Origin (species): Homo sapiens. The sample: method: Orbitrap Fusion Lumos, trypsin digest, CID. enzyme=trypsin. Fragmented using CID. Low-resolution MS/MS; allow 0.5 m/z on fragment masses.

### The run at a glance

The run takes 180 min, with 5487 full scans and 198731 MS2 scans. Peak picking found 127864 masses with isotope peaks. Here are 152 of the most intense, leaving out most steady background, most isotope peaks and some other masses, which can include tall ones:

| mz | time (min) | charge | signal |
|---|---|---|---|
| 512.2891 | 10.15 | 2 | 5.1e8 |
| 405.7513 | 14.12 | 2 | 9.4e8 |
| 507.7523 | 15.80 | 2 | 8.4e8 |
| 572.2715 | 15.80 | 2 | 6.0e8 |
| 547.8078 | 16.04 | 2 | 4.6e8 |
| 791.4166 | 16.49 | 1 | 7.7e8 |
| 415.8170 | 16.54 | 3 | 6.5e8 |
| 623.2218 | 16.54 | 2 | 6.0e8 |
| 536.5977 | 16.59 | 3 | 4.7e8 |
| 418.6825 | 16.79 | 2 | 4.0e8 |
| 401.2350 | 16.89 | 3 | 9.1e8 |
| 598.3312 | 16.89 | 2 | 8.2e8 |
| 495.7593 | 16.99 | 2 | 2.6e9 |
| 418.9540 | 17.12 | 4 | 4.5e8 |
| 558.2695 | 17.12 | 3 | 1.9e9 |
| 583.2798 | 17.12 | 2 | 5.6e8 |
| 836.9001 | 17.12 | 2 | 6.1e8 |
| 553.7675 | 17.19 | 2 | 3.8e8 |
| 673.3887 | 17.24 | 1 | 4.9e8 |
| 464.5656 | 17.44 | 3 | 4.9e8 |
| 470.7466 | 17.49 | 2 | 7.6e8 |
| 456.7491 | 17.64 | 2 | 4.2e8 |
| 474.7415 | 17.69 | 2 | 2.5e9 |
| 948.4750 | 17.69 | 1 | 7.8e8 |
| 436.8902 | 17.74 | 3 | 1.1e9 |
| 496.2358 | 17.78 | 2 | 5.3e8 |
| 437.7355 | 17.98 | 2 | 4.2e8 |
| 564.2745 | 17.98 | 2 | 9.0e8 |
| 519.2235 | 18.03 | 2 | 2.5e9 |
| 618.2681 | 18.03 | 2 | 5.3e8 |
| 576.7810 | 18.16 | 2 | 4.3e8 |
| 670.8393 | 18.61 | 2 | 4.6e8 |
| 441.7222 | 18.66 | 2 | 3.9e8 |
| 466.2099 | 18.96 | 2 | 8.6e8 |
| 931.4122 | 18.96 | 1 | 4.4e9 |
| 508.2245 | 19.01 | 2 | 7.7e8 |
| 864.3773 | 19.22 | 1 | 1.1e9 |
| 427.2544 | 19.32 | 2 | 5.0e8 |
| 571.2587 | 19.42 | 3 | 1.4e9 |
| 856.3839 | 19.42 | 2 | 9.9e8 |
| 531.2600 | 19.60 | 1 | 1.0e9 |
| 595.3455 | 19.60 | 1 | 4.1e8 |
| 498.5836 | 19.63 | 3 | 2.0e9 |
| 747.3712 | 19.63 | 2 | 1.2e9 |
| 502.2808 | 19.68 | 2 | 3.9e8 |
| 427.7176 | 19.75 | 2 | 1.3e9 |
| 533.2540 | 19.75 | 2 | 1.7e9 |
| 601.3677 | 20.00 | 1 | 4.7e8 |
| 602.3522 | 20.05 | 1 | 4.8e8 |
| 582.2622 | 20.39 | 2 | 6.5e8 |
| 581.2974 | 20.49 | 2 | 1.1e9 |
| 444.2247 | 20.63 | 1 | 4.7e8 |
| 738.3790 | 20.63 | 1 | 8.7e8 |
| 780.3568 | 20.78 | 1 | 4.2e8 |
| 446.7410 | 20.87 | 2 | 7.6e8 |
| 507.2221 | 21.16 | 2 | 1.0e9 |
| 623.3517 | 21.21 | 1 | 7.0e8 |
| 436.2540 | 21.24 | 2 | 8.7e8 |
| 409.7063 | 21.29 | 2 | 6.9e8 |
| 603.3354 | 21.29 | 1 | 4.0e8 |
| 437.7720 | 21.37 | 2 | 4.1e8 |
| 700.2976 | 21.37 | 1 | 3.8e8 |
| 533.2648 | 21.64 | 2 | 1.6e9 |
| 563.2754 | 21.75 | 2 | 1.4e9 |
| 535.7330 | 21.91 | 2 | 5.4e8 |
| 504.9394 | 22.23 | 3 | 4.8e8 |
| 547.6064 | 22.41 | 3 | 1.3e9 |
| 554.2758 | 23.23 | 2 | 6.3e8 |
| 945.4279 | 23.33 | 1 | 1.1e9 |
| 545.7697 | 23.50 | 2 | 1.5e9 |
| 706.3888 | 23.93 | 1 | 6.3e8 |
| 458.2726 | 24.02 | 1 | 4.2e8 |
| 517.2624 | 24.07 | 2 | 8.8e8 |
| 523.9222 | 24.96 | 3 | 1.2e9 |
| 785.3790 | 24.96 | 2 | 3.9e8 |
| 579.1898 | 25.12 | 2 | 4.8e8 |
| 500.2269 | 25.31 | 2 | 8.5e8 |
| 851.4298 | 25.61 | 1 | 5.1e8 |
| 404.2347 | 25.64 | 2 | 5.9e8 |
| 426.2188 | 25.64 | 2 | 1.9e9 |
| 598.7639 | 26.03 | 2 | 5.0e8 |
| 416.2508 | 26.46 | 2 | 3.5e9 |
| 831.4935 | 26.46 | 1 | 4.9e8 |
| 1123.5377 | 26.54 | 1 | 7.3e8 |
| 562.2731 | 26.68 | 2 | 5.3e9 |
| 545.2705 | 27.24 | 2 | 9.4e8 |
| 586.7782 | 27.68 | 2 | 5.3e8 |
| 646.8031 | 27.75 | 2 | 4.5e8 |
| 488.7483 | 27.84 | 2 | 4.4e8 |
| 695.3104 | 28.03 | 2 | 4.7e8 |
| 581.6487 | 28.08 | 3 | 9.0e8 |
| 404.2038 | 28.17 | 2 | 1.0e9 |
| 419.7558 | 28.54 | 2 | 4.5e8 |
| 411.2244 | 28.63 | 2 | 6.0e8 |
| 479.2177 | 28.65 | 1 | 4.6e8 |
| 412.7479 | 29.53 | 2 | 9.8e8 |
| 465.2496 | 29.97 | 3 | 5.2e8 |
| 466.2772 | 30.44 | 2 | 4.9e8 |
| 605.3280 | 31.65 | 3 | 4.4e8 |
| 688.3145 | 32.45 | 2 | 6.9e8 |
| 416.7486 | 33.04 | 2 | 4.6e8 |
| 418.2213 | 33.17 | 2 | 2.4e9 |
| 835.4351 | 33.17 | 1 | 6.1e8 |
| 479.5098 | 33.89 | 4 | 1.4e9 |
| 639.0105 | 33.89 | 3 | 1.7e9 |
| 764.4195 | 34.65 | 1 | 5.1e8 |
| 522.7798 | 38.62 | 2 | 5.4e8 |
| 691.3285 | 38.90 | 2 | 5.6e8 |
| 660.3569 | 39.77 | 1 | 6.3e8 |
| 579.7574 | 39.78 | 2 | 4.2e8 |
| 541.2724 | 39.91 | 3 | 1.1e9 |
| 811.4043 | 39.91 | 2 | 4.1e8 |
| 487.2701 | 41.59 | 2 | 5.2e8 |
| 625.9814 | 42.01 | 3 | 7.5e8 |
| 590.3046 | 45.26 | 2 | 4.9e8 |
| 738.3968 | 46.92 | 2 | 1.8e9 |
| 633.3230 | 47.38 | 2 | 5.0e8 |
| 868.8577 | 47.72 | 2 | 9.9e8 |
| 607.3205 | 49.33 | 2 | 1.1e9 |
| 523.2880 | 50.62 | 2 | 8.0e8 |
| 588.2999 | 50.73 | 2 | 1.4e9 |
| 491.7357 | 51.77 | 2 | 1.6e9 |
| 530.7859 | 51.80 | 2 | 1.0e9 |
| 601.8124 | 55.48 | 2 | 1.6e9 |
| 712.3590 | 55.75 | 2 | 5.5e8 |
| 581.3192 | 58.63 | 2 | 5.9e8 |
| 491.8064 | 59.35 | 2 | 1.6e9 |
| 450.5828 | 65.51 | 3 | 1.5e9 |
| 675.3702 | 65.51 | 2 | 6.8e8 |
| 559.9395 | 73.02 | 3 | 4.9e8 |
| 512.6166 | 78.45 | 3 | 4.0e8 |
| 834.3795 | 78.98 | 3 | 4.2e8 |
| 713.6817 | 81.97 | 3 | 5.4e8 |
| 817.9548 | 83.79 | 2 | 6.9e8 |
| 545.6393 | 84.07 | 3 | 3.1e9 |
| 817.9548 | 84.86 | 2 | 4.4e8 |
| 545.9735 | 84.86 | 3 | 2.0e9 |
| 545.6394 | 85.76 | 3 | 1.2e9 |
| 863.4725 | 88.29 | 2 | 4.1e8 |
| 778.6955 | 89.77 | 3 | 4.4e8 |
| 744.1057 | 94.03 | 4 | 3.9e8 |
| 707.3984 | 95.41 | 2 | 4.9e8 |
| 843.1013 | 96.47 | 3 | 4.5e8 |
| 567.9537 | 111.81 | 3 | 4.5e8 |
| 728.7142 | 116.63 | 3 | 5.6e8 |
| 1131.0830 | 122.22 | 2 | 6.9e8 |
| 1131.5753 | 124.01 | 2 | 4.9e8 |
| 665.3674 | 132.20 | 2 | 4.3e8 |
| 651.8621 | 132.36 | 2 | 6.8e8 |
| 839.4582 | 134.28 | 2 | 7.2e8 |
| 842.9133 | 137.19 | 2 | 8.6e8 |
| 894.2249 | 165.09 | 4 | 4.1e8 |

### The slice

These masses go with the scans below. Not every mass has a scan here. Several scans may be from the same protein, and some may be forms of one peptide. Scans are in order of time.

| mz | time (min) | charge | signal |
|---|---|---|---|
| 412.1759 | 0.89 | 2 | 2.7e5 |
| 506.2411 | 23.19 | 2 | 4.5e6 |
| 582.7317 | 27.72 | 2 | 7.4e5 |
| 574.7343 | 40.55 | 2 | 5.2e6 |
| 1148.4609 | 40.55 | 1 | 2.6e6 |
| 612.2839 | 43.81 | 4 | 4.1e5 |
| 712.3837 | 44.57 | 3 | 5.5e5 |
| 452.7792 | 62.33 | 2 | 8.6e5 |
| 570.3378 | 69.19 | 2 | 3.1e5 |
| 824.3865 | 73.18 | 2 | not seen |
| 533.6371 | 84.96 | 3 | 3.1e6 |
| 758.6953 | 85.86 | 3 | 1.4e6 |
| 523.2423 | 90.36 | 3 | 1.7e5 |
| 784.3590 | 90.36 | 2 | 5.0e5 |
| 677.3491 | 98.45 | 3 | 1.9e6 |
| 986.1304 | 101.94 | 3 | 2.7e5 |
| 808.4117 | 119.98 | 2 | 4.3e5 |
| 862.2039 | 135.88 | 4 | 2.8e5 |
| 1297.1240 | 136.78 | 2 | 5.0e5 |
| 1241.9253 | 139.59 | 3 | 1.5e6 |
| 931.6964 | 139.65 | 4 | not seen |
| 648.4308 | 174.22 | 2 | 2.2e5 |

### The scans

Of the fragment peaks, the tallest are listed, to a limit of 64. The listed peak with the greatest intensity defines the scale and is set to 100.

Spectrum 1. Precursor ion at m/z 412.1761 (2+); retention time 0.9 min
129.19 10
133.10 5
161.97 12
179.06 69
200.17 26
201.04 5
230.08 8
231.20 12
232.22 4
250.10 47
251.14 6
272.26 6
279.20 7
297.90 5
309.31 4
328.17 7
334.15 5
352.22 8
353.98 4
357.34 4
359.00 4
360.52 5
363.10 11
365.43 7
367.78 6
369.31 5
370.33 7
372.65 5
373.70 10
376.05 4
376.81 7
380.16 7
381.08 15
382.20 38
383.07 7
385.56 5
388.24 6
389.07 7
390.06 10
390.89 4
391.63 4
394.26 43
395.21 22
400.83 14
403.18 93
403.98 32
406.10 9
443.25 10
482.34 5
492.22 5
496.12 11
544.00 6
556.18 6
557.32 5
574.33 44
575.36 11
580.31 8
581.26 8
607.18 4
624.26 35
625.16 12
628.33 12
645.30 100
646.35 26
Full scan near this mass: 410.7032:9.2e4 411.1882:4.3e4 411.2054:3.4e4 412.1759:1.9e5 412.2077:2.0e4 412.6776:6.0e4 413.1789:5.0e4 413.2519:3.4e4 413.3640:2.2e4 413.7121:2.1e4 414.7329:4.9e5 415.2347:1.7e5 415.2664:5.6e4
Sequence: AKQDMAC(+57.02)
Confidence: very strong, 99%
Next best: none found
Identified fragments:
129.19 10 ?
133.10 5 ?
161.97 12 ?
179.06 69 y1
200.17 26 b2
201.04 5 ?
230.08 8 ?
231.20 12 ?
232.22 4 ?
250.10 47 y2
251.14 6 ?
272.26 6 ?
279.20 7 ?
297.90 5 ?
309.31 4 ?
328.17 7 b3
334.15 5 ?
352.22 8 ?
353.98 4 ?
357.34 4 ?
359.00 4 ?
360.52 5 ?
363.10 11 y3-18
365.43 7 ?
367.78 6 ?
369.31 5 ?
370.33 7 ?
372.65 5 ?
373.70 10 ?
376.05 4 ?
376.81 7 ?
380.16 7 ?
381.08 15 y3
382.20 38 ?
383.07 7 ?
385.56 5 ?
388.24 6 ?
389.07 7 ?
390.06 10 ?
390.89 4 ?
391.63 4 ?
394.26 43 ?
395.21 22 ?
400.83 14 ?
403.18 93 p-18(2+)
403.98 32 ?
406.10 9 ?
443.25 10 b4
482.34 5 ?
492.22 5 ?
496.12 11 y4
544.00 6 ?
556.18 6 b5-18
557.32 5 ?
574.33 44 b5
575.36 11 b5 13C
580.31 8 ?
581.26 8 ?
607.18 4 y5-17
624.26 35 y5
625.16 12 y5 13C
628.33 12 b6-17
645.30 100 b6
646.35 26 b6 13C

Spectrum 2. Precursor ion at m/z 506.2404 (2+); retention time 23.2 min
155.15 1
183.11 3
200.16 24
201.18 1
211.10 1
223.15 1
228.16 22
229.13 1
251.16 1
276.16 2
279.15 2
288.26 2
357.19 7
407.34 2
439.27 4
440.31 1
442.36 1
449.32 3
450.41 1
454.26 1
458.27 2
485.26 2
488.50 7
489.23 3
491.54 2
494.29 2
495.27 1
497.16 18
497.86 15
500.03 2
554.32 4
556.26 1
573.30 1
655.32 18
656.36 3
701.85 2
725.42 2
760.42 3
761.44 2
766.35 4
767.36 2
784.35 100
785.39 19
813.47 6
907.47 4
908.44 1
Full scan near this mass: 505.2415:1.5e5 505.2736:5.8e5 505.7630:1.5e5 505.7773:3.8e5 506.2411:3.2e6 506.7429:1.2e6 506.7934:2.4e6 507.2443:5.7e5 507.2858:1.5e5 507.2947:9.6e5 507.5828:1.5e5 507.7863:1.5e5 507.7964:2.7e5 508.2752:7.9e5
Sequence: NIETN(+0.98)YTR
Confidence: very strong, 99%
Next best: none found
Identified fragments:
155.15 1 ?
183.11 3 ?
200.16 24 a2
201.18 1 ?
211.10 1 ?
223.15 1 ?
228.16 22 b2
229.13 1 ?
251.16 1 ?
276.16 2 y2
279.15 2 ?
288.26 2 ?
357.19 7 b3
407.34 2 ?
439.27 4 y3
440.31 1 ?
442.36 1 ?
449.32 3 y7(2+)
450.41 1 ?
454.26 1 ?
458.27 2 b4
485.26 2 ?
488.50 7 ?
489.23 3 ?
491.54 2 ?
494.29 2 ?
495.27 1 ?
497.16 18 p-18(2+)
497.86 15 ?
500.03 2 ?
554.32 4 y4
556.26 1 ?
573.30 1 b5
655.32 18 y5
656.36 3 y5 13C
701.85 2 ?
725.42 2 ?
760.42 3 ?
761.44 2 ?
766.35 4 y6-18
767.36 2 ?
784.35 100 y6
785.39 19 y6 13C
813.47 6 ?
907.47 4 ?
908.44 1 ?

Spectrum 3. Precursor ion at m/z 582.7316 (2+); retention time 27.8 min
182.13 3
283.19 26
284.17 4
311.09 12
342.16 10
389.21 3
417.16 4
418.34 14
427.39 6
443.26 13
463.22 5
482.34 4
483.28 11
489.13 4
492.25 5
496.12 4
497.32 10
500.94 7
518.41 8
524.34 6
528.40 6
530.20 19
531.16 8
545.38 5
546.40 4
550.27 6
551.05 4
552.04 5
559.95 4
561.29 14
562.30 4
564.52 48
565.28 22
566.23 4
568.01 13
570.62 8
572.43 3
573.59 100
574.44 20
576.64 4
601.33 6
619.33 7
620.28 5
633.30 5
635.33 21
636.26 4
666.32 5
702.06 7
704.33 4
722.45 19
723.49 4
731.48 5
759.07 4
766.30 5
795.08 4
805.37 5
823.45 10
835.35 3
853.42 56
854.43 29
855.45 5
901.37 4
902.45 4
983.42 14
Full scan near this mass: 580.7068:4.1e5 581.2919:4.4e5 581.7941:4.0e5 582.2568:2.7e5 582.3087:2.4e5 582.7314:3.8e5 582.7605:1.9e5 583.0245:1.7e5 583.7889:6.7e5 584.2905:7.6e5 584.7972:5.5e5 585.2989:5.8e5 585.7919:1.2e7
Sequence: IM(+15.99)SDTASTC(+57.02)Y
Confidence: very strong, 99%
Next best: none found
Identified fragments:
182.13 3 y1
283.19 26 ?
284.17 4 ?
311.09 12 ?
342.16 10 y2
389.21 3 ?
417.16 4 ?
418.34 14 ?
427.39 6 ?
443.26 13 y3
463.22 5 b4
482.34 4 ?
483.28 11 ?
489.13 4 ?
492.25 5 ?
496.12 4 ?
497.32 10 ?
500.94 7 ?
518.41 8 ?
524.34 6 ?
528.40 6 ?
530.20 19 y4
531.16 8 y4 13C
545.38 5 ?
546.40 4 ?
550.27 6 ?
551.05 4 ?
552.04 5 ?
559.95 4 ?
561.29 14 ?
562.30 4 ?
564.52 48 ?
565.28 22 ?
566.23 4 ?
568.01 13 ?
570.62 8 ?
572.43 3 ?
573.59 100 p-18(2+)
574.44 20 ?
576.64 4 ?
601.33 6 y5
619.33 7 ?
620.28 5 ?
633.30 5 ?
635.33 21 b6
636.26 4 b6 13C
666.32 5 ?
702.06 7 ?
704.33 4 b7-18
722.45 19 b7
723.49 4 b7 13C
731.48 5 ?
759.07 4 ?
766.30 5 ?
795.08 4 ?
805.37 5 b8-18
823.45 10 b8
835.35 3 ?
853.42 56 ?
854.43 29 ?
855.45 5 ?
901.37 4 ?
902.45 4 ?
983.42 14 b9

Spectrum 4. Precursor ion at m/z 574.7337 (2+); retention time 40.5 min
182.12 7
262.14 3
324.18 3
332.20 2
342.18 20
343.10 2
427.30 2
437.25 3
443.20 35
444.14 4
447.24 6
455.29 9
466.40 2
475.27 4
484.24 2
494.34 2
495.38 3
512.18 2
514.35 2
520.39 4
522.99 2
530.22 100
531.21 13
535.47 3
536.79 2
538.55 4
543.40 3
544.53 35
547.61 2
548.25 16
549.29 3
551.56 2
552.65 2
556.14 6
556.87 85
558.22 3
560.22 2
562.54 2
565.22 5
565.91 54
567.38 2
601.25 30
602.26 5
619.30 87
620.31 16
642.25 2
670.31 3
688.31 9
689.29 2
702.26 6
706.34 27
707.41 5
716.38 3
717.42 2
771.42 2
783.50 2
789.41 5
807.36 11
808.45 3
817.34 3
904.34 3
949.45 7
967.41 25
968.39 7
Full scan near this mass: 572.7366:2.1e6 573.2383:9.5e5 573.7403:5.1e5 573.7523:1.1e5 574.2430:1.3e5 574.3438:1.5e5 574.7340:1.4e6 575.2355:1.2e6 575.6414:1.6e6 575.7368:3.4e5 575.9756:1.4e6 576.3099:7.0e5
Relative to scan 3, this peptide measures about 16.00 Da lighter. Recurring here: scan 3's y1, y2, y3, y4 and y5. Moved by the same mass: that scan's b4 to 447.24, b6 to 619.30, b7 to 706.34, b8 to 807.36, b9 to 967.41.
Sequence: IMSDTASTC(+57.02)Y
Confidence: very strong, 99%
Next best: none found
Identified fragments:
182.12 7 y1
262.14 3 ?
324.18 3 y2-18
332.20 2 b3
342.18 20 y2
343.10 2 ?
427.30 2 ?
437.25 3 ?
443.20 35 y3
444.14 4 y3 13C
447.24 6 b4
455.29 9 ?
466.40 2 ?
475.27 4 ?
484.24 2 ?
494.34 2 ?
495.38 3 ?
512.18 2 y4-18
514.35 2 ?
520.39 4 ?
522.99 2 ?
530.22 100 y4
531.21 13 y4 13C
535.47 3 ?
536.79 2 ?
538.55 4 ?
543.40 3 ?
544.53 35 ?
547.61 2 ?
548.25 16 b5
549.29 3 b5 13C
551.56 2 ?
552.65 2 ?
556.14 6 ?
556.87 85 ?
558.22 3 ?
560.22 2 ?
562.54 2 ?
565.22 5 ?
565.91 54 p-18(2+)
567.38 2 ?
601.25 30 y5
602.26 5 y5 13C
619.30 87 b6
620.31 16 b6 13C
642.25 2 ?
670.31 3 ?
688.31 9 b7-18
689.29 2 ?
702.26 6 y6
706.34 27 b7
707.41 5 b7 13C
716.38 3 ?
717.42 2 ?
771.42 2 ?
783.50 2 ?
789.41 5 b8-18
807.36 11 b8
808.45 3 b8 13C
817.34 3 y7
904.34 3 y8
949.45 7 b9-18
967.41 25 b9
968.39 7 b9 13C

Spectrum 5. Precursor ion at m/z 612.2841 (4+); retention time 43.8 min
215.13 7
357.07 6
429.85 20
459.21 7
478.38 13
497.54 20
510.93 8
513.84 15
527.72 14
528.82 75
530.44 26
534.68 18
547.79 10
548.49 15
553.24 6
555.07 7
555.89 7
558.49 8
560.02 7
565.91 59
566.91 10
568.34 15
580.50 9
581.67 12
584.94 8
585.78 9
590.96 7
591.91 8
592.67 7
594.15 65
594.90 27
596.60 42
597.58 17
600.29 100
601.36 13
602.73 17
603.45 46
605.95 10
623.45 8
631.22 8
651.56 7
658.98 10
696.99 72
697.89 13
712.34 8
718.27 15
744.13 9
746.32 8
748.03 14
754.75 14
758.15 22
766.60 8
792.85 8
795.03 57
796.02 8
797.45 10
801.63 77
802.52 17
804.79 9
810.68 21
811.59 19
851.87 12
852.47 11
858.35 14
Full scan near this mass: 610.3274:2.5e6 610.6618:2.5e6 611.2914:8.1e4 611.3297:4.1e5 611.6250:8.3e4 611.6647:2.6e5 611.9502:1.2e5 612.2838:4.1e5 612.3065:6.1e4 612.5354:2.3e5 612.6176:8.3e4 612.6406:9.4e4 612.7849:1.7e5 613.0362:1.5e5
Sequence: M(+15.99)M(+15.99)QAHINPVFDPAEDGKEASAR
Confidence: very strong, 99%
Next best: none found
Identified fragments:
215.13 7 ?
357.07 6 ?
429.85 20 b7(2+)
459.21 7 ?
478.38 13 b8(2+)
497.54 20 ?
510.93 8 ?
513.84 15 ?
527.72 14 b9(2+)
528.82 75 ?
530.44 26 ?
534.68 18 ?
547.79 10 ?
548.49 15 ?
553.24 6 ?
555.07 7 ?
555.89 7 ?
558.49 8 ?
560.02 7 ?
565.91 59 y11(2+)
566.91 10 ?
568.34 15 ?
580.50 9 ?
581.67 12 ?
584.94 8 ?
585.78 9 ?
590.96 7 ?
591.91 8 ?
592.67 7 ?
594.15 65 ?
594.90 27 ?
596.60 42 ?
597.58 17 ?
600.29 100 ?
601.36 13 ?
602.73 17 ?
603.45 46 ?
605.95 10 ?
623.45 8 y12(2+)
631.22 8 b5
651.56 7 ?
658.98 10 b11(2+)
696.99 72 y13(2+)
697.89 13 ?
712.34 8 ?
718.27 15 y7 or y20(3+)
744.13 9 b6
746.32 8 y14(2+)
748.03 14 ?
754.75 14 ?
758.15 22 ?
766.60 8 ?
792.85 8 ?
795.03 57 y15(2+)
796.02 8 ?
797.45 10 ?
801.63 77 ?
802.52 17 ?
804.79 9 ?
810.68 21 ?
811.59 19 ?
851.87 12 y16(2+)
852.47 11 ?
858.35 14 b7

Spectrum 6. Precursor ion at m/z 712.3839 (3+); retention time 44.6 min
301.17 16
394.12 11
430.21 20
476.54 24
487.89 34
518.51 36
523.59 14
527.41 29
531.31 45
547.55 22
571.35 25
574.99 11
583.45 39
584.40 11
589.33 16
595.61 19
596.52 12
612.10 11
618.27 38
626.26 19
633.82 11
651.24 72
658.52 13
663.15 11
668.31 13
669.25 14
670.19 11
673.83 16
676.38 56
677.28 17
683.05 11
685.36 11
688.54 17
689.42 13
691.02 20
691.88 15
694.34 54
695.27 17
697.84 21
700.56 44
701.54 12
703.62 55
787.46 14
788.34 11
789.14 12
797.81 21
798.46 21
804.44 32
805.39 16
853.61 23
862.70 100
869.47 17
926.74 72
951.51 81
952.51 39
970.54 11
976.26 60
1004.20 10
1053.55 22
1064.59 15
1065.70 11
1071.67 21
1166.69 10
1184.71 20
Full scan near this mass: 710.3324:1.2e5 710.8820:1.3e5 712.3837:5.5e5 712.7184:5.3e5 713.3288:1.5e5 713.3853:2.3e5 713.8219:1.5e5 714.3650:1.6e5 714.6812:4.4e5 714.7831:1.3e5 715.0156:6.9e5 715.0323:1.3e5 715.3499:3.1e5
Sequence: ALVKEEQATTIFQSEQGKK
Confidence: very strong, 99%
Next best: none found
Identified fragments:
301.17 16 ?
394.12 11 ?
430.21 20 ?
476.54 24 ?
487.89 34 ?
518.51 36 ?
523.59 14 ?
527.41 29 b10-18(2+)
531.31 45 ?
547.55 22 ?
571.35 25 y5-18
574.99 11 ?
583.45 39 y10(2+)
584.40 11 ?
589.33 16 y5
595.61 19 ?
596.52 12 ?
612.10 11 ?
618.27 38 y16(3+)
626.26 19 ?
633.82 11 y11(2+)
651.24 72 y17(3+)
658.52 13 ?
663.15 11 ?
668.31 13 ?
669.25 14 y12(2+)
670.19 11 ?
673.83 16 ?
676.38 56 y6
677.28 17 y6 13C
683.05 11 ?
685.36 11 ?
688.54 17 ?
689.42 13 ?
691.02 20 ?
691.88 15 ?
694.34 54 ?
695.27 17 ?
697.84 21 ?
700.56 44 ?
701.54 12 ?
703.62 55 ?
787.46 14 y7-17
788.34 11 ?
789.14 12 ?
797.81 21 y14(2+)
798.46 21 b7
804.44 32 y7
805.39 16 y7 13C
853.61 23 ?
862.70 100 y15(2+)
869.47 17 b8
926.74 72 y16(2+)
951.51 81 y8
952.51 39 y8 13C
970.54 11 b9
976.26 60 y17(2+)
1004.20 10 ?
1053.55 22 ?
1064.59 15 y9
1065.70 11 y9 13C
1071.67 21 b10
1166.69 10 b11-18
1184.71 20 b11

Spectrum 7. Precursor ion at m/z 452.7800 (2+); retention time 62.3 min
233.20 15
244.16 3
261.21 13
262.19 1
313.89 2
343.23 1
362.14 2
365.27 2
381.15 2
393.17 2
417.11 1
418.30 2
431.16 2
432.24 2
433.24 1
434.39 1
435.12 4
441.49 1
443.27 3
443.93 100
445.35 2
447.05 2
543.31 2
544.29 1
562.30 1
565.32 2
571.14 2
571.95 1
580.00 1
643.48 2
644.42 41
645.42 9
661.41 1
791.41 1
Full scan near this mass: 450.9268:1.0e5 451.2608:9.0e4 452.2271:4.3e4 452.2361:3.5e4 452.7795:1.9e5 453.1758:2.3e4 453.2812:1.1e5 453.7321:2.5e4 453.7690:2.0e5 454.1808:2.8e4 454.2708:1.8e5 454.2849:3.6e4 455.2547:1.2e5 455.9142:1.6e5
Sequence: LFTVTVPK
Confidence: very strong, 99%
Next best: none found
Identified fragments:
233.20 15 a2
244.16 3 y2
261.21 13 b2
262.19 1 ?
313.89 2 ?
343.23 1 ?
362.14 2 b3
365.27 2 ?
381.15 2 ?
393.17 2 ?
417.11 1 ?
418.30 2 ?
431.16 2 ?
432.24 2 ?
433.24 1 ?
434.39 1 ?
435.12 4 ?
441.49 1 ?
443.27 3 b4-18
443.93 100 p-18(2+)
445.35 2 ?
447.05 2 ?
543.31 2 y5
544.29 1 ?
562.30 1 ?
565.32 2 ?
571.14 2 ?
571.95 1 ?
580.00 1 ?
643.48 2 b6-18
644.42 41 y6
645.42 9 y6 13C
661.41 1 ?
791.41 1 ?

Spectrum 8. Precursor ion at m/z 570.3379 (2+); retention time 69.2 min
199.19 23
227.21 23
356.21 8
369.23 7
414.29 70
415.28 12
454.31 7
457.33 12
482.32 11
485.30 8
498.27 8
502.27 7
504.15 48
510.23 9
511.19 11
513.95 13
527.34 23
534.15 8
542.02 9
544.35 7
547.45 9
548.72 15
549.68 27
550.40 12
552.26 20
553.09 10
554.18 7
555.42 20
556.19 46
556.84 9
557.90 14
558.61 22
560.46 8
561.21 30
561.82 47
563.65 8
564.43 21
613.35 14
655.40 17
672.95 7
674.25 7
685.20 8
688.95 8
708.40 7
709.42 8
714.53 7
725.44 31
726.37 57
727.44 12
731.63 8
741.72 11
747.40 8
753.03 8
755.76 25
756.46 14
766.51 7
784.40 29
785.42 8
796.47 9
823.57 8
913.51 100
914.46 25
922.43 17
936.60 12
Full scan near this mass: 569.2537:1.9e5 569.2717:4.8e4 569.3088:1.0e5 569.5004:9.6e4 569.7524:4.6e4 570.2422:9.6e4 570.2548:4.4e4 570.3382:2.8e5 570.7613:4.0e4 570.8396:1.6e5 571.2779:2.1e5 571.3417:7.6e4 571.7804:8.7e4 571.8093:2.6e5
Sequence: LLEEQLPLGK
Confidence: very strong, 99%
Next best: none found
Identified fragments:
199.19 23 a2
227.21 23 b2
356.21 8 b3
369.23 7 ?
414.29 70 y4
415.28 12 y4 13C
454.31 7 ?
457.33 12 y8(2+) or a4
482.32 11 ?
485.30 8 b4
498.27 8 ?
502.27 7 ?
504.15 48 ?
510.23 9 ?
511.19 11 ?
513.95 13 y9(2+)
527.34 23 y5
534.15 8 ?
542.02 9 ?
544.35 7 ?
547.45 9 ?
548.72 15 ?
549.68 27 ?
550.40 12 ?
552.26 20 ?
553.09 10 ?
554.18 7 ?
555.42 20 ?
556.19 46 ?
556.84 9 ?
557.90 14 ?
558.61 22 ?
560.46 8 ?
561.21 30 ?
561.82 47 p-18(2+)
563.65 8 ?
564.43 21 ?
613.35 14 b5
655.40 17 y6
672.95 7 ?
674.25 7 ?
685.20 8 ?
688.95 8 ?
708.40 7 b6-18
709.42 8 b6-17
714.53 7 ?
725.44 31 ?
726.37 57 b6
727.44 12 b6 13C
731.63 8 ?
741.72 11 ?
747.40 8 ?
753.03 8 ?
755.76 25 ?
756.46 14 ?
766.51 7 y7-18
784.40 29 y7
785.42 8 y7 13C
796.47 9 ?
823.57 8 b7
913.51 100 y8
914.46 25 y8 13C
922.43 17 ?
936.60 12 b8

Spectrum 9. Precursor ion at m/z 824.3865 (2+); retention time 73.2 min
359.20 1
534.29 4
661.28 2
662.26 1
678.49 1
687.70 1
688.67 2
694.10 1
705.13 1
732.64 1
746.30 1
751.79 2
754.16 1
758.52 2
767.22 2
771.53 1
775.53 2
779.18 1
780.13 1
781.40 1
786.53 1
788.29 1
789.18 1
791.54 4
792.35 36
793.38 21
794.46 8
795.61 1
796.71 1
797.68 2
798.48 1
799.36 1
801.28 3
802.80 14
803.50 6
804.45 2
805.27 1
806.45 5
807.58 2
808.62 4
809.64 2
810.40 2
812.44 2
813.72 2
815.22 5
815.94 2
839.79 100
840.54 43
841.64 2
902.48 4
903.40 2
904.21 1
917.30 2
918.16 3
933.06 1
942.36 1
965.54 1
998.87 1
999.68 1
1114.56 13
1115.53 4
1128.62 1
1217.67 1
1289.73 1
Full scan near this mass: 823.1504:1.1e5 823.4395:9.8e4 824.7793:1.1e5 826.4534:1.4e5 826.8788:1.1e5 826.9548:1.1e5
Sequence: YEAAVPDPREPGEFA
Confidence: weak, 60%
Next best: none found
Identified fragments:
359.20 1 ?
534.29 4 b5
661.28 2 ?
662.26 1 ?
678.49 1 ?
687.70 1 ?
688.67 2 ?
694.10 1 ?
705.13 1 ?
732.64 1 ?
746.30 1 ?
751.79 2 ?
754.16 1 ?
758.52 2 ?
767.22 2 ?
771.53 1 ?
775.53 2 ?
779.18 1 ?
780.13 1 ?
781.40 1 ?
786.53 1 ?
788.29 1 ?
789.18 1 ?
791.54 4 ?
792.35 36 ?
793.38 21 ?
794.46 8 ?
795.61 1 ?
796.71 1 ?
797.68 2 ?
798.48 1 ?
799.36 1 ?
801.28 3 ?
802.80 14 ?
803.50 6 ?
804.45 2 ?
805.27 1 ?
806.45 5 ?
807.58 2 ?
808.62 4 ?
809.64 2 ?
810.40 2 ?
812.44 2 ?
813.72 2 ?
815.22 5 ?
815.94 2 ?
839.79 100 ?
840.54 43 ?
841.64 2 ?
902.48 4 y8
903.40 2 y8 13C
904.21 1 ?
917.30 2 ?
918.16 3 ?
933.06 1 ?
942.36 1 ?
965.54 1 ?
998.87 1 ?
999.68 1 ?
1114.56 13 y10
1115.53 4 y10 13C
1128.62 1 ?
1217.67 1 ?
1289.73 1 ?

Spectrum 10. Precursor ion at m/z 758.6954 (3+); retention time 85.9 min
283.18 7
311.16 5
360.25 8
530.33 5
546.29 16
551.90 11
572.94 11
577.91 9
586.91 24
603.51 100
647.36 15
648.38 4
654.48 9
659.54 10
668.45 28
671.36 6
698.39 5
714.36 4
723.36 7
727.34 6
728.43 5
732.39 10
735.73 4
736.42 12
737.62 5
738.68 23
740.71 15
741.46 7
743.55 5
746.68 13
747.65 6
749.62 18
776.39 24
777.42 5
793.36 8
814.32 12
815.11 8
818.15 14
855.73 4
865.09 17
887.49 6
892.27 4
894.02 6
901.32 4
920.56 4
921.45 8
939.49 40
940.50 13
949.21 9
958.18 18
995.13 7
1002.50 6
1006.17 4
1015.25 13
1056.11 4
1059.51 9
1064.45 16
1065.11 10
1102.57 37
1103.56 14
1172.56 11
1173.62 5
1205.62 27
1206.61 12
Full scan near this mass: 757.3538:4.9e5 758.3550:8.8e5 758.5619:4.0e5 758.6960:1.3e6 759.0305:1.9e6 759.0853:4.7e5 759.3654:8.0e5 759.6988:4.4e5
Sequence: WVKQDN(+0.98)ETGIYYETWNVK
Confidence: moderate, 70%
Next best: WVKQ(+0.98)DNETGIYYETWNVK, very weak, 25%
Identified fragments, assuming the first:
283.18 7 ?
311.16 5 ?
360.25 8 y3
530.33 5 b9(2+)
546.29 16 y4
551.90 11 y8(2+)
572.94 11 ?
577.91 9 b10-18(2+)
586.91 24 b10(2+)
603.51 100 ?
647.36 15 y5
648.38 4 y5 13C
654.48 9 ?
659.54 10 b11-18(2+)
668.45 28 b11(2+)
671.36 6 ?
698.39 5 ?
714.36 4 ?
723.36 7 ?
727.34 6 ?
728.43 5 ?
732.39 10 ?
735.73 4 ?
736.42 12 ?
737.62 5 ?
738.68 23 ?
740.71 15 ?
741.46 7 ?
743.55 5 ?
746.68 13 ?
747.65 6 ?
749.62 18 ?
776.39 24 y6
777.42 5 y6 13C
793.36 8 ?
814.32 12 b13(2+)
815.11 8 ?
818.15 14 ?
855.73 4 ?
865.09 17 b14(2+)
887.49 6 ?
892.27 4 ?
894.02 6 ?
901.32 4 b7
920.56 4 ?
921.45 8 y7-18
939.49 40 y7
940.50 13 y7 13C
949.21 9 ?
958.18 18 b15(2+)
995.13 7 y16(2+)
1002.50 6 b8
1006.17 4 ?
1015.25 13 b16(2+)
1056.11 4 ?
1059.51 9 b9
1064.45 16 b17(2+)
1065.11 10 ?
1102.57 37 y8
1103.56 14 y8 13C
1172.56 11 b10
1173.62 5 b10 13C
1205.62 27 ?
1206.61 12 ?

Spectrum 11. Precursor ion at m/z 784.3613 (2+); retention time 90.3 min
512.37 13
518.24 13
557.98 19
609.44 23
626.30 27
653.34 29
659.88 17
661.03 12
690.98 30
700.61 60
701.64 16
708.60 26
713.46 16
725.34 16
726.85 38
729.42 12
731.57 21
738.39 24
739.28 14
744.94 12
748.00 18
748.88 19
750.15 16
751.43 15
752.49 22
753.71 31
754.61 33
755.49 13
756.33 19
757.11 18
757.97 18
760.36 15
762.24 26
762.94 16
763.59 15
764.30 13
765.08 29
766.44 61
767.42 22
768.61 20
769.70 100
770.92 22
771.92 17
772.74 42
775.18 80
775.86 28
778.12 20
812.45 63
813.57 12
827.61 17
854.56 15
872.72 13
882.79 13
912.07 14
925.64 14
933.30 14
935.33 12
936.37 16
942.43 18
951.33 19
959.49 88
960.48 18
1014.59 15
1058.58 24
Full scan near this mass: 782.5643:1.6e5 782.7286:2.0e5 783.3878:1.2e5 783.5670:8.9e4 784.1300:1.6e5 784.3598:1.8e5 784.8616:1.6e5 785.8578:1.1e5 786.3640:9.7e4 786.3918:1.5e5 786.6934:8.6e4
Sequence: N(+0.98)FSC(+57.02)VFWNTHVR
Confidence: very strong, 99%
Next best: none found
Identified fragments:
512.37 13 y4
518.24 13 ?
557.98 19 ?
609.44 23 ?
626.30 27 y5
653.34 29 ?
659.88 17 ?
661.03 12 ?
690.98 30 ?
700.61 60 ?
701.64 16 ?
708.60 26 ?
713.46 16 ?
725.34 16 ?
726.85 38 y11(2+)
729.42 12 ?
731.57 21 ?
738.39 24 ?
739.28 14 ?
744.94 12 ?
748.00 18 ?
748.88 19 ?
750.15 16 ?
751.43 15 ?
752.49 22 ?
753.71 31 ?
754.61 33 ?
755.49 13 ?
756.33 19 b6
757.11 18 ?
757.97 18 ?
760.36 15 ?
762.24 26 ?
762.94 16 ?
763.59 15 ?
764.30 13 ?
765.08 29 ?
766.44 61 ?
767.42 22 ?
768.61 20 ?
769.70 100 ?
770.92 22 ?
771.92 17 ?
772.74 42 ?
775.18 80 p-18(2+)
775.86 28 ?
778.12 20 ?
812.45 63 y6
813.57 12 y6 13C
827.61 17 ?
854.56 15 ?
872.72 13 ?
882.79 13 ?
912.07 14 ?
925.64 14 ?
933.30 14 ?
935.33 12 ?
936.37 16 ?
942.43 18 b7
951.33 19 ?
959.49 88 y7
960.48 18 y7 13C
1014.59 15 ?
1058.58 24 y8

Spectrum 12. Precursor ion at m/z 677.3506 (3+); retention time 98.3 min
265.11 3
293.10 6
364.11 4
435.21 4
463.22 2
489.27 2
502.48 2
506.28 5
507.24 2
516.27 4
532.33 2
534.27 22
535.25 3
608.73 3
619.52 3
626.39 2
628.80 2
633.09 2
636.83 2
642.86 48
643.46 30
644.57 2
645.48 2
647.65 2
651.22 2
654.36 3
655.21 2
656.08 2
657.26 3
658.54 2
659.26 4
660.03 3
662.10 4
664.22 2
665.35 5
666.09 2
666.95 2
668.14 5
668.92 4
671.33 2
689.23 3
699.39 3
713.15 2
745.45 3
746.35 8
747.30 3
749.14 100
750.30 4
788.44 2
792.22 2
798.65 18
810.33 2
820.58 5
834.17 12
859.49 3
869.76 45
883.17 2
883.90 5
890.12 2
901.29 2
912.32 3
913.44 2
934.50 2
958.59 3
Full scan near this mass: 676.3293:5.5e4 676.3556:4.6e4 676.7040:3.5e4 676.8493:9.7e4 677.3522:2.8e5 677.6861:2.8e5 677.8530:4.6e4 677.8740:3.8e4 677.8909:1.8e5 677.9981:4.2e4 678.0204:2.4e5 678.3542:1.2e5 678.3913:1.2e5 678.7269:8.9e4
Sequence: YEAAVPDPREPGEFALLR
Confidence: strong, 90%
Next best: none found
Identified fragments:
265.11 3 a2
293.10 6 b2
364.11 4 b3
435.21 4 b4
463.22 2 ?
489.27 2 ?
502.48 2 ?
506.28 5 ?
507.24 2 ?
516.27 4 ?
532.33 2 ?
534.27 22 b5
535.25 3 b5 13C
608.73 3 ?
619.52 3 y5
626.39 2 ?
628.80 2 ?
633.09 2 ?
636.83 2 ?
642.86 48 y11(2+)
643.46 30 ?
644.57 2 ?
645.48 2 ?
647.65 2 ?
651.22 2 ?
654.36 3 ?
655.21 2 ?
656.08 2 ?
657.26 3 ?
658.54 2 ?
659.26 4 ?
660.03 3 ?
662.10 4 ?
664.22 2 ?
665.35 5 ?
666.09 2 ?
666.95 2 ?
668.14 5 ?
668.92 4 ?
671.33 2 ?
689.23 3 ?
699.39 3 ?
713.15 2 ?
745.45 3 ?
746.35 8 b7
747.30 3 b7 13C
749.14 100 y13(2+)
750.30 4 ?
788.44 2 ?
792.22 2 ?
798.65 18 y14(2+)
810.33 2 ?
820.58 5 ?
834.17 12 y15(2+)
859.49 3 ?
869.76 45 y16(2+)
883.17 2 ?
883.90 5 ?
890.12 2 ?
901.29 2 ?
912.32 3 ?
913.44 2 ?
934.50 2 ?
958.59 3 ?

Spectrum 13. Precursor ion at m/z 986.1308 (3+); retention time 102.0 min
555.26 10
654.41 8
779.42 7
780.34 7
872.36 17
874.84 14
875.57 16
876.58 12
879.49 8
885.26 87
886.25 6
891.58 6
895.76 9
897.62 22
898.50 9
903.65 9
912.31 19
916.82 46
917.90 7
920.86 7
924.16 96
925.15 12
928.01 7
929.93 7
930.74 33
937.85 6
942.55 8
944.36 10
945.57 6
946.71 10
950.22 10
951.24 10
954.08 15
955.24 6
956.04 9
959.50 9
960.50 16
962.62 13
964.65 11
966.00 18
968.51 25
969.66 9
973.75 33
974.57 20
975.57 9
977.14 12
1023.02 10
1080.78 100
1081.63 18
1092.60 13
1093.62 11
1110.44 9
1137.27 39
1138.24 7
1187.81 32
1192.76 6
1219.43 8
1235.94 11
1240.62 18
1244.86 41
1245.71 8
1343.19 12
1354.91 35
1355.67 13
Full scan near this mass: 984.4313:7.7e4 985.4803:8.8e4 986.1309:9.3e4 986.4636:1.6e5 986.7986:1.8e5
Sequence: TFGYNTIDVVPTYEHYANSTQPGEPR
Confidence: very strong, 99%
Next best: none found
Identified fragments:
555.26 10 y5
654.41 8 ?
779.42 7 b7-18
780.34 7 b7-17
872.36 17 ?
874.84 14 ?
875.57 16 y15(2+)
876.58 12 ?
879.49 8 ?
885.26 87 ?
886.25 6 ?
891.58 6 ?
895.76 9 ?
897.62 22 ?
898.50 9 ?
903.65 9 y24(3+)
912.31 19 b8
916.82 46 ?
917.90 7 ?
920.86 7 ?
924.16 96 y16(2+)
925.15 12 ?
928.01 7 ?
929.93 7 ?
930.74 33 ?
937.85 6 ?
942.55 8 ?
944.36 10 ?
945.57 6 ?
946.71 10 ?
950.22 10 ?
951.24 10 b16(2+)
954.08 15 ?
955.24 6 ?
956.04 9 ?
959.50 9 ?
960.50 16 ?
962.62 13 ?
964.65 11 ?
966.00 18 ?
968.51 25 y9-17
969.66 9 y9-17 13C
973.75 33 y17(2+)
974.57 20 ?
975.57 9 ?
977.14 12 ?
1023.02 10 y18(2+)
1080.78 100 y19(2+)
1081.63 18 ?
1092.60 13 b10-18
1093.62 11 b10-18 13C
1110.44 9 b10
1137.27 39 y20(2+)
1138.24 7 ?
1187.81 32 y21(2+)
1192.76 6 b21-18(2+)
1219.43 8 y11
1235.94 11 ?
1240.62 18 ?
1244.86 41 y22(2+)
1245.71 8 ?
1343.19 12 b24(2+)
1354.91 35 y24(2+)
1355.67 13 ?

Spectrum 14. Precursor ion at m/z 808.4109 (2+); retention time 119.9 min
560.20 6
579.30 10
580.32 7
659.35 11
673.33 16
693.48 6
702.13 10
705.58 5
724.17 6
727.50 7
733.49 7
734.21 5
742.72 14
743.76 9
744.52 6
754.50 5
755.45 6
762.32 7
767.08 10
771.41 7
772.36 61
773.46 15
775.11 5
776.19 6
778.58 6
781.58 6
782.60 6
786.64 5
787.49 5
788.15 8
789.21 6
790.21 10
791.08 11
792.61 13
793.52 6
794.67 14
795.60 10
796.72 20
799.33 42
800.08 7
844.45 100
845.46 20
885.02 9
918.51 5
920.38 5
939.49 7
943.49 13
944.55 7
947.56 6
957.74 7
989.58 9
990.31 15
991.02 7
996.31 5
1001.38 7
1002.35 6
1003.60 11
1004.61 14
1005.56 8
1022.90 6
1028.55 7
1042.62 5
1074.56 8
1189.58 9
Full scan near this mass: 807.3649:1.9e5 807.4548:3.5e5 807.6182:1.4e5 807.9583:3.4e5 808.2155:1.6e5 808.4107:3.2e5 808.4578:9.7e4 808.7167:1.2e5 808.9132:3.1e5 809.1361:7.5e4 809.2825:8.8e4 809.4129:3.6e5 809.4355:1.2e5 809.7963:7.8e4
Sequence: VIDVDMVPSEGLWR
Confidence: strong, 85%
Next best: none found
Identified fragments:
560.20 6 ?
579.30 10 ?
580.32 7 ?
659.35 11 ?
673.33 16 b6
693.48 6 ?
702.13 10 ?
705.58 5 ?
724.17 6 ?
727.50 7 ?
733.49 7 ?
734.21 5 ?
742.72 14 ?
743.76 9 ?
744.52 6 ?
754.50 5 ?
755.45 6 ?
762.32 7 ?
767.08 10 ?
771.41 7 ?
772.36 61 b7
773.46 15 b7 13C
775.11 5 ?
776.19 6 ?
778.58 6 ?
781.58 6 ?
782.60 6 ?
786.64 5 ?
787.49 5 ?
788.15 8 ?
789.21 6 ?
790.21 10 ?
791.08 11 ?
792.61 13 ?
793.52 6 ?
794.67 14 ?
795.60 10 ?
796.72 20 ?
799.33 42 p-18(2+)
800.08 7 ?
844.45 100 y7
845.46 20 y7 13C
885.02 9 ?
918.51 5 ?
920.38 5 ?
939.49 7 ?
943.49 13 y8
944.55 7 y8 13C
947.56 6 ?
957.74 7 ?
989.58 9 ?
990.31 15 ?
991.02 7 ?
996.31 5 ?
1001.38 7 ?
1002.35 6 ?
1003.60 11 ?
1004.61 14 ?
1005.56 8 ?
1022.90 6 ?
1028.55 7 ?
1042.62 5 ?
1074.56 8 y9
1189.58 9 y10

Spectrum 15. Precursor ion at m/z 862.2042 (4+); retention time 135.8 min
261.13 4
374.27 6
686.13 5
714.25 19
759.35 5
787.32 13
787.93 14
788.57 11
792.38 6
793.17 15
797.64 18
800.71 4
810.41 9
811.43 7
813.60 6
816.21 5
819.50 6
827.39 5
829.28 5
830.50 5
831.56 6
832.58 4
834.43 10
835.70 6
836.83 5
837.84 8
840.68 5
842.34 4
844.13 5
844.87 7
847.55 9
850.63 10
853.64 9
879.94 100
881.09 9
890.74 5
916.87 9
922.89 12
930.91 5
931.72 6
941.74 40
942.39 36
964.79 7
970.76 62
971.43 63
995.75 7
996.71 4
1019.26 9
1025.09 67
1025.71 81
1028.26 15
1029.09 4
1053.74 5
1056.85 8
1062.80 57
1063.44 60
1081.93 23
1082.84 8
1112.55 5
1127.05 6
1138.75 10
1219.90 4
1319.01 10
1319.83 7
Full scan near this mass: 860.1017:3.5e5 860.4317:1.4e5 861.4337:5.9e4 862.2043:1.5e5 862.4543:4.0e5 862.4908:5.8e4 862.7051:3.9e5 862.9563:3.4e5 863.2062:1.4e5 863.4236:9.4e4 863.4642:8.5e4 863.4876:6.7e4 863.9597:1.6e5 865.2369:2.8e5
Sequence: IFLYSGEPTYLGN(+0.98)ETSVFGPTGN(+0.98)KTLGLAIKR
Confidence: weak, 40%
Next best: none found
Identified fragments:
261.13 4 b2
374.27 6 b3
686.13 5 ?
714.25 19 y14(2+)
759.35 5 ?
787.32 13 ?
787.93 14 y15(2+)
788.57 11 ?
792.38 6 b7-18
793.17 15 ?
797.64 18 ?
800.71 4 ?
810.41 9 b7
811.43 7 ?
813.60 6 ?
816.21 5 ?
819.50 6 ?
827.39 5 ?
829.28 5 ?
830.50 5 ?
831.56 6 ?
832.58 4 ?
834.43 10 ?
835.70 6 ?
836.83 5 ?
837.84 8 ?
840.68 5 ?
842.34 4 ?
844.13 5 ?
844.87 7 ?
847.55 9 y24(3+)
850.63 10 ?
853.64 9 y8-18
879.94 100 ?
881.09 9 ?
890.74 5 ?
916.87 9 ?
922.89 12 y26(3+) or y18-17(2+)
930.91 5 ?
931.72 6 ?
941.74 40 y27(3+)
942.39 36 ?
964.79 7 ?
970.76 62 y28(3+)
971.43 63 ?
995.75 7 y19(2+)
996.71 4 ?
1019.26 9 ?
1025.09 67 y29(3+)
1025.71 81 ?
1028.26 15 ?
1029.09 4 ?
1053.74 5 ?
1056.85 8 ?
1062.80 57 y30(3+)
1063.44 60 ?
1081.93 23 y21(2+)
1082.84 8 ?
1112.55 5 ?
1127.05 6 ?
1138.75 10 ?
1219.90 4 y23(2+)
1319.01 10 y25(2+)
1319.83 7 ?

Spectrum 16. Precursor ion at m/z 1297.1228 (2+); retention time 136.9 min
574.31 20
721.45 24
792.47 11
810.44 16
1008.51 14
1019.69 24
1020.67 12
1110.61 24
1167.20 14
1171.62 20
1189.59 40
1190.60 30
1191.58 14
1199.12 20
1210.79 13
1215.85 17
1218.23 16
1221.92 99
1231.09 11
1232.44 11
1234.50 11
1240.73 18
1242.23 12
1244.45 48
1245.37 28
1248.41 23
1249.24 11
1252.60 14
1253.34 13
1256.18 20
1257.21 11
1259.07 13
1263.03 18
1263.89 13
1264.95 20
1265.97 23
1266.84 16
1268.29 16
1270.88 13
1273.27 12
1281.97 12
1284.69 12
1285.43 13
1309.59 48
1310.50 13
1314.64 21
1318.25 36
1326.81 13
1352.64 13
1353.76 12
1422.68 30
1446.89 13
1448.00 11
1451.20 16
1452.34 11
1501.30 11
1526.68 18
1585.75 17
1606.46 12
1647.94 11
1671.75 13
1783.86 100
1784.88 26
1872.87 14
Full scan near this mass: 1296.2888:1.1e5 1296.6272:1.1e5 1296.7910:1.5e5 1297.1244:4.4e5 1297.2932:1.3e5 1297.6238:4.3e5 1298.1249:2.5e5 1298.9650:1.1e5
Sequence: IFLYSGEPTYLGN(+0.98)ETSVFGPTGN(+0.98)K
Confidence: strong, 85%
Next best: none found
Identified fragments:
574.31 20 y6
721.45 24 y7
792.47 11 b7-18
810.44 16 b7
1008.51 14 y10 or b9
1019.69 24 ?
1020.67 12 ?
1110.61 24 y21(2+)
1167.20 14 y22(2+)
1171.62 20 b10
1189.59 40 ?
1190.60 30 ?
1191.58 14 ?
1199.12 20 ?
1210.79 13 ?
1215.85 17 ?
1218.23 16 ?
1221.92 99 ?
1231.09 11 ?
1232.44 11 ?
1234.50 11 ?
1240.73 18 y23(2+)
1242.23 12 ?
1244.45 48 ?
1245.37 28 ?
1248.41 23 ?
1249.24 11 ?
1252.60 14 y12
1253.34 13 ?
1256.18 20 ?
1257.21 11 ?
1259.07 13 ?
1263.03 18 ?
1263.89 13 ?
1264.95 20 ?
1265.97 23 ?
1266.84 16 ?
1268.29 16 ?
1270.88 13 ?
1273.27 12 ?
1281.97 12 ?
1284.69 12 b11
1285.43 13 ?
1309.59 48 y13
1310.50 13 y13 13C
1314.64 21 ?
1318.25 36 ?
1326.81 13 ?
1352.64 13 ?
1353.76 12 ?
1422.68 30 y14
1446.89 13 ?
1448.00 11 ?
1451.20 16 ?
1452.34 11 ?
1501.30 11 ?
1526.68 18 ?
1585.75 17 y15 or b14
1606.46 12 ?
1647.94 11 ?
1671.75 13 ?
1783.86 100 y17
1784.88 26 y17 13C
1872.87 14 b17

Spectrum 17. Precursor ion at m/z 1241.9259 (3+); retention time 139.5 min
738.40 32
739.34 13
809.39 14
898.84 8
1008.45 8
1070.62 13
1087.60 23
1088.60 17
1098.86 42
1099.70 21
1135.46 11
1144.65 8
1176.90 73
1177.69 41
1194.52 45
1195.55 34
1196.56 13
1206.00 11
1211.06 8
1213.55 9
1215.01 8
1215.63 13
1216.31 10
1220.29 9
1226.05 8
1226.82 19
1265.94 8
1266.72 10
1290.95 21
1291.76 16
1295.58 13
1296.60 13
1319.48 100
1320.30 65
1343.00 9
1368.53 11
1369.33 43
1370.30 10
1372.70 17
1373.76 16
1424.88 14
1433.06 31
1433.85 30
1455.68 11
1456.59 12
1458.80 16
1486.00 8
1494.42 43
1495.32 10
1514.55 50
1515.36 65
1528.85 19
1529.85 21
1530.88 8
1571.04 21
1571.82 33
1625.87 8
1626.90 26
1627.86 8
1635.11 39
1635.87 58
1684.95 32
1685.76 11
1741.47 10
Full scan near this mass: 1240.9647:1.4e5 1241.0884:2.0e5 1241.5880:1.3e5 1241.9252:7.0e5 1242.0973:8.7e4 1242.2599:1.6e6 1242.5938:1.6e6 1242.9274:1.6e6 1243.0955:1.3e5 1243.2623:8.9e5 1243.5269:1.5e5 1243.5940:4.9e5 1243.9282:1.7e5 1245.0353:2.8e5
Sequence: NELVQLYQVGEVRPFYYGLC(+57.02)TPC(+57.02)QAPTN(+0.98)YSR
Confidence: strong, 85%
Next best: none found
Identified fragments:
738.40 32 y6
739.34 13 y6 13C
809.39 14 y7
898.84 8 ?
1008.45 8 ?
1070.62 13 ?
1087.60 23 b9
1088.60 17 b9 13C
1098.86 42 y18(2+)
1099.70 21 ?
1135.46 11 b19(2+)
1144.65 8 b10
1176.90 73 y19(2+)
1177.69 41 ?
1194.52 45 y10
1195.55 34 y10 13C
1196.56 13 ?
1206.00 11 ?
1211.06 8 ?
1213.55 9 ?
1215.01 8 b20(2+)
1215.63 13 ?
1216.31 10 ?
1220.29 9 ?
1226.05 8 y20(2+)
1226.82 19 ?
1265.94 8 b21(2+)
1266.72 10 ?
1290.95 21 y21(2+)
1291.76 16 ?
1295.58 13 y11
1296.60 13 y11 13C
1319.48 100 y22(2+)
1320.30 65 ?
1343.00 9 ?
1368.53 11 y23(2+)
1369.33 43 ?
1370.30 10 ?
1372.70 17 b12
1373.76 16 b12 13C
1424.88 14 ?
1433.06 31 y24(2+)
1433.85 30 ?
1455.68 11 y12
1456.59 12 y12 13C
1458.80 16 ?
1486.00 8 ?
1494.42 43 ?
1495.32 10 ?
1514.55 50 y25(2+)
1515.36 65 ?
1528.85 19 b13
1529.85 21 b13 13C
1530.88 8 ?
1571.04 21 y26(2+)
1571.82 33 ?
1625.87 8 ?
1626.90 26 ?
1627.86 8 ?
1635.11 39 y27(2+)
1635.87 58 ?
1684.95 32 ?
1685.76 11 ?
1741.47 10 ?

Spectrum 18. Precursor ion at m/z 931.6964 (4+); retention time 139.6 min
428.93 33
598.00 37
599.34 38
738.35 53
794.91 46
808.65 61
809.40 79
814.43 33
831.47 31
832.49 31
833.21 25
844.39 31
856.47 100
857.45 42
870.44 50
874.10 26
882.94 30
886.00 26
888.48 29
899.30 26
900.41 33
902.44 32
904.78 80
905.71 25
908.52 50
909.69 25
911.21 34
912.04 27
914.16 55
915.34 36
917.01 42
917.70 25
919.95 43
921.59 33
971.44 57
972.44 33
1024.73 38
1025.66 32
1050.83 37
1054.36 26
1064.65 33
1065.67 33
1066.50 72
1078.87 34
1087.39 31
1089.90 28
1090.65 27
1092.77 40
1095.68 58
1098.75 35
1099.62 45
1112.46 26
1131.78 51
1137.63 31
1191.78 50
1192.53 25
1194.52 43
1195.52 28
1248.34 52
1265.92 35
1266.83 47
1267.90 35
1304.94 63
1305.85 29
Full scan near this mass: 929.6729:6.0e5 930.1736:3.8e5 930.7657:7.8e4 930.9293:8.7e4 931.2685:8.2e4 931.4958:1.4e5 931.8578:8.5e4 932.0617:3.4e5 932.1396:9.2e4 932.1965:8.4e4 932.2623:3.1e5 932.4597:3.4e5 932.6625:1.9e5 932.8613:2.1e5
The same neutral mass as scan 17, at another charge and at about the same time. Recurring here: that scan's b21(2+), y6, y7, y10 and y18(2+).
Sequence: NELVQLYQVGEVRPFYYGLC(+57.02)TPC(+57.02)QAPTN(+0.98)YSR
Confidence: weak, 50%
Next best: none found
Identified fragments:
428.93 33 ?
598.00 37 ?
599.34 38 ?
738.35 53 y6
794.91 46 ?
808.65 61 ?
809.40 79 y7
814.43 33 ?
831.47 31 ?
832.49 31 ?
833.21 25 ?
844.39 31 ?
856.47 100 ?
857.45 42 ?
870.44 50 ?
874.10 26 ?
882.94 30 ?
886.00 26 y15-18(2+)
888.48 29 ?
899.30 26 ?
900.41 33 ?
902.44 32 ?
904.78 80 ?
905.71 25 ?
908.52 50 ?
909.69 25 ?
911.21 34 ?
912.04 27 ?
914.16 55 ?
915.34 36 ?
917.01 42 ?
917.70 25 ?
919.95 43 ?
921.59 33 ?
971.44 57 ?
972.44 33 ?
1024.73 38 ?
1025.66 32 ?
1050.83 37 ?
1054.36 26 ?
1064.65 33 ?
1065.67 33 ?
1066.50 72 ?
1078.87 34 b18(2+)
1087.39 31 ?
1089.90 28 ?
1090.65 27 ?
1092.77 40 ?
1095.68 58 ?
1098.75 35 y18(2+)
1099.62 45 ?
1112.46 26 ?
1131.78 51 ?
1137.63 31 ?
1191.78 50 ?
1192.53 25 ?
1194.52 43 y10
1195.52 28 y10 13C
1248.34 52 ?
1265.92 35 b21(2+)
1266.83 47 ?
1267.90 35 ?
1304.94 63 ?
1305.85 29 ?

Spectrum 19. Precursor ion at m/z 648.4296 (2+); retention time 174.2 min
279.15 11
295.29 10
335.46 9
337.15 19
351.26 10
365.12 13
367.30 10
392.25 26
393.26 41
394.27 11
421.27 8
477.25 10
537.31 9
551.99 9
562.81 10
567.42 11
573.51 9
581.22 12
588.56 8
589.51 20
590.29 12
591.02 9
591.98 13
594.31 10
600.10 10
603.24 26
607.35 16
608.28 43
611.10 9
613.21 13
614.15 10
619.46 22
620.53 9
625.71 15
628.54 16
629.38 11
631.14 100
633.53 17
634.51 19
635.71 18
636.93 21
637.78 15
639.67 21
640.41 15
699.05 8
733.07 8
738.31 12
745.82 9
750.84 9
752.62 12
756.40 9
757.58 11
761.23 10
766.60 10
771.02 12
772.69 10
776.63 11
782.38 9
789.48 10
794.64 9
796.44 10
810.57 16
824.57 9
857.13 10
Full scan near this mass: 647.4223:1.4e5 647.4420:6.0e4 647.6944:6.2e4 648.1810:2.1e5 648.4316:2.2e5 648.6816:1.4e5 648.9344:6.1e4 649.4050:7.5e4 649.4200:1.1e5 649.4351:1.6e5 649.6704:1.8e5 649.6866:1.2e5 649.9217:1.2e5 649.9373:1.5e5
Sequence: no confident match

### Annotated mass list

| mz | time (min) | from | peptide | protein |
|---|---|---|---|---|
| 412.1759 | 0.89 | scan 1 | AKQDMAC(+57.02) | KRT85 (or a close relative), a contaminant |
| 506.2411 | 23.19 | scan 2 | NIETN(+0.98)YTR | CLN5 |
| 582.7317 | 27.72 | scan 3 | IM(+15.99)SDTASTC(+57.02)Y | - |
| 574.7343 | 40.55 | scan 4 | IMSDTASTC(+57.02)Y | - |
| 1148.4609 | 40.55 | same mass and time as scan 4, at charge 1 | IMSDTASTC(+57.02)Y | - |
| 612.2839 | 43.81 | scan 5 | M(+15.99)M(+15.99)QAHINPVFDPAEDGKEASAR | SLC12A3 |
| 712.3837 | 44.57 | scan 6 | ALVKEEQATTIFQSEQGKK | SLC12A3 |
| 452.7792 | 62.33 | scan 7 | LFTVTVPK | PDCD1LG2 |
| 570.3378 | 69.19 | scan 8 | LLEEQLPLGK | PDCD1LG2 |
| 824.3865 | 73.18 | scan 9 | YEAAVPDPREPGEFA (uncertain) | B4GAT1, if the peptide is right |
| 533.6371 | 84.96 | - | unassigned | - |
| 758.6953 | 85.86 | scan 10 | WVKQDN(+0.98)ETGIYYETWNVK (site uncertain) | CLN5 |
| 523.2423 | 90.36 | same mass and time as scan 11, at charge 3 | N(+0.98)FSC(+57.02)VFWNTHVR | PDCD1LG2 |
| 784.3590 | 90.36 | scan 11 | N(+0.98)FSC(+57.02)VFWNTHVR | PDCD1LG2 |
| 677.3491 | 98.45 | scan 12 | YEAAVPDPREPGEFALLR | B4GAT1 |
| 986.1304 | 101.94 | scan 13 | TFGYNTIDVVPTYEHYANSTQPGEPR | SLC12A3 |
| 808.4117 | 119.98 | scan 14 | VIDVDMVPSEGLWR | B4GAT1 |
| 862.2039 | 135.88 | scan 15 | IFLYSGEPTYLGN(+0.98)ETSVFGPTGN(+0.98)KTLGLAIKR (only a guess) | CLN5, if the peptide is right |
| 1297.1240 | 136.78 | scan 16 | IFLYSGEPTYLGN(+0.98)ETSVFGPTGN(+0.98)K | CLN5 |
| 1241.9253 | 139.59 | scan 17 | NELVQLYQVGEVRPFYYGLC(+57.02)TPC(+57.02)QAPTN(+0.98)YSR | B4GAT1 |
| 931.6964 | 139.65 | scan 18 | NELVQLYQVGEVRPFYYGLC(+57.02)TPC(+57.02)QAPTN(+0.98)YSR (uncertain) | B4GAT1, if the peptide is right |
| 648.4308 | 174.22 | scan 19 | unassigned | - |

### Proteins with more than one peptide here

- Scans 2, 10 and 16: 3 peptides of Bis(monoacylglycero)phosphate synthase CLN5 (CLN5, O75503). These scans cover residues 198-215 and 251-282 of its 358 residues. Scan 15 may belong here too.
- Scans 5, 6 and 13: 3 peptides of Solute carrier family 12 member 3 (SLC12A3, P55017). These scans cover residues 55-80, 785-806 and 811-829 of its 1021 residues.
- Scans 7, 8 and 11: 3 peptides of Programmed cell death 1 ligand 2 (PDCD1LG2, Q9BQ51). These scans cover residues 20-27, 75-84 and 189-200 of its 273 residues.
- Scans 12, 14 and 17: 3 peptides of Beta-1,4-glucuronyltransferase 1 (B4GAT1, O43505). These scans cover residues 163-180, 225-238 and 273-303 of its 415 residues. Scans 9 and 18 may belong here too.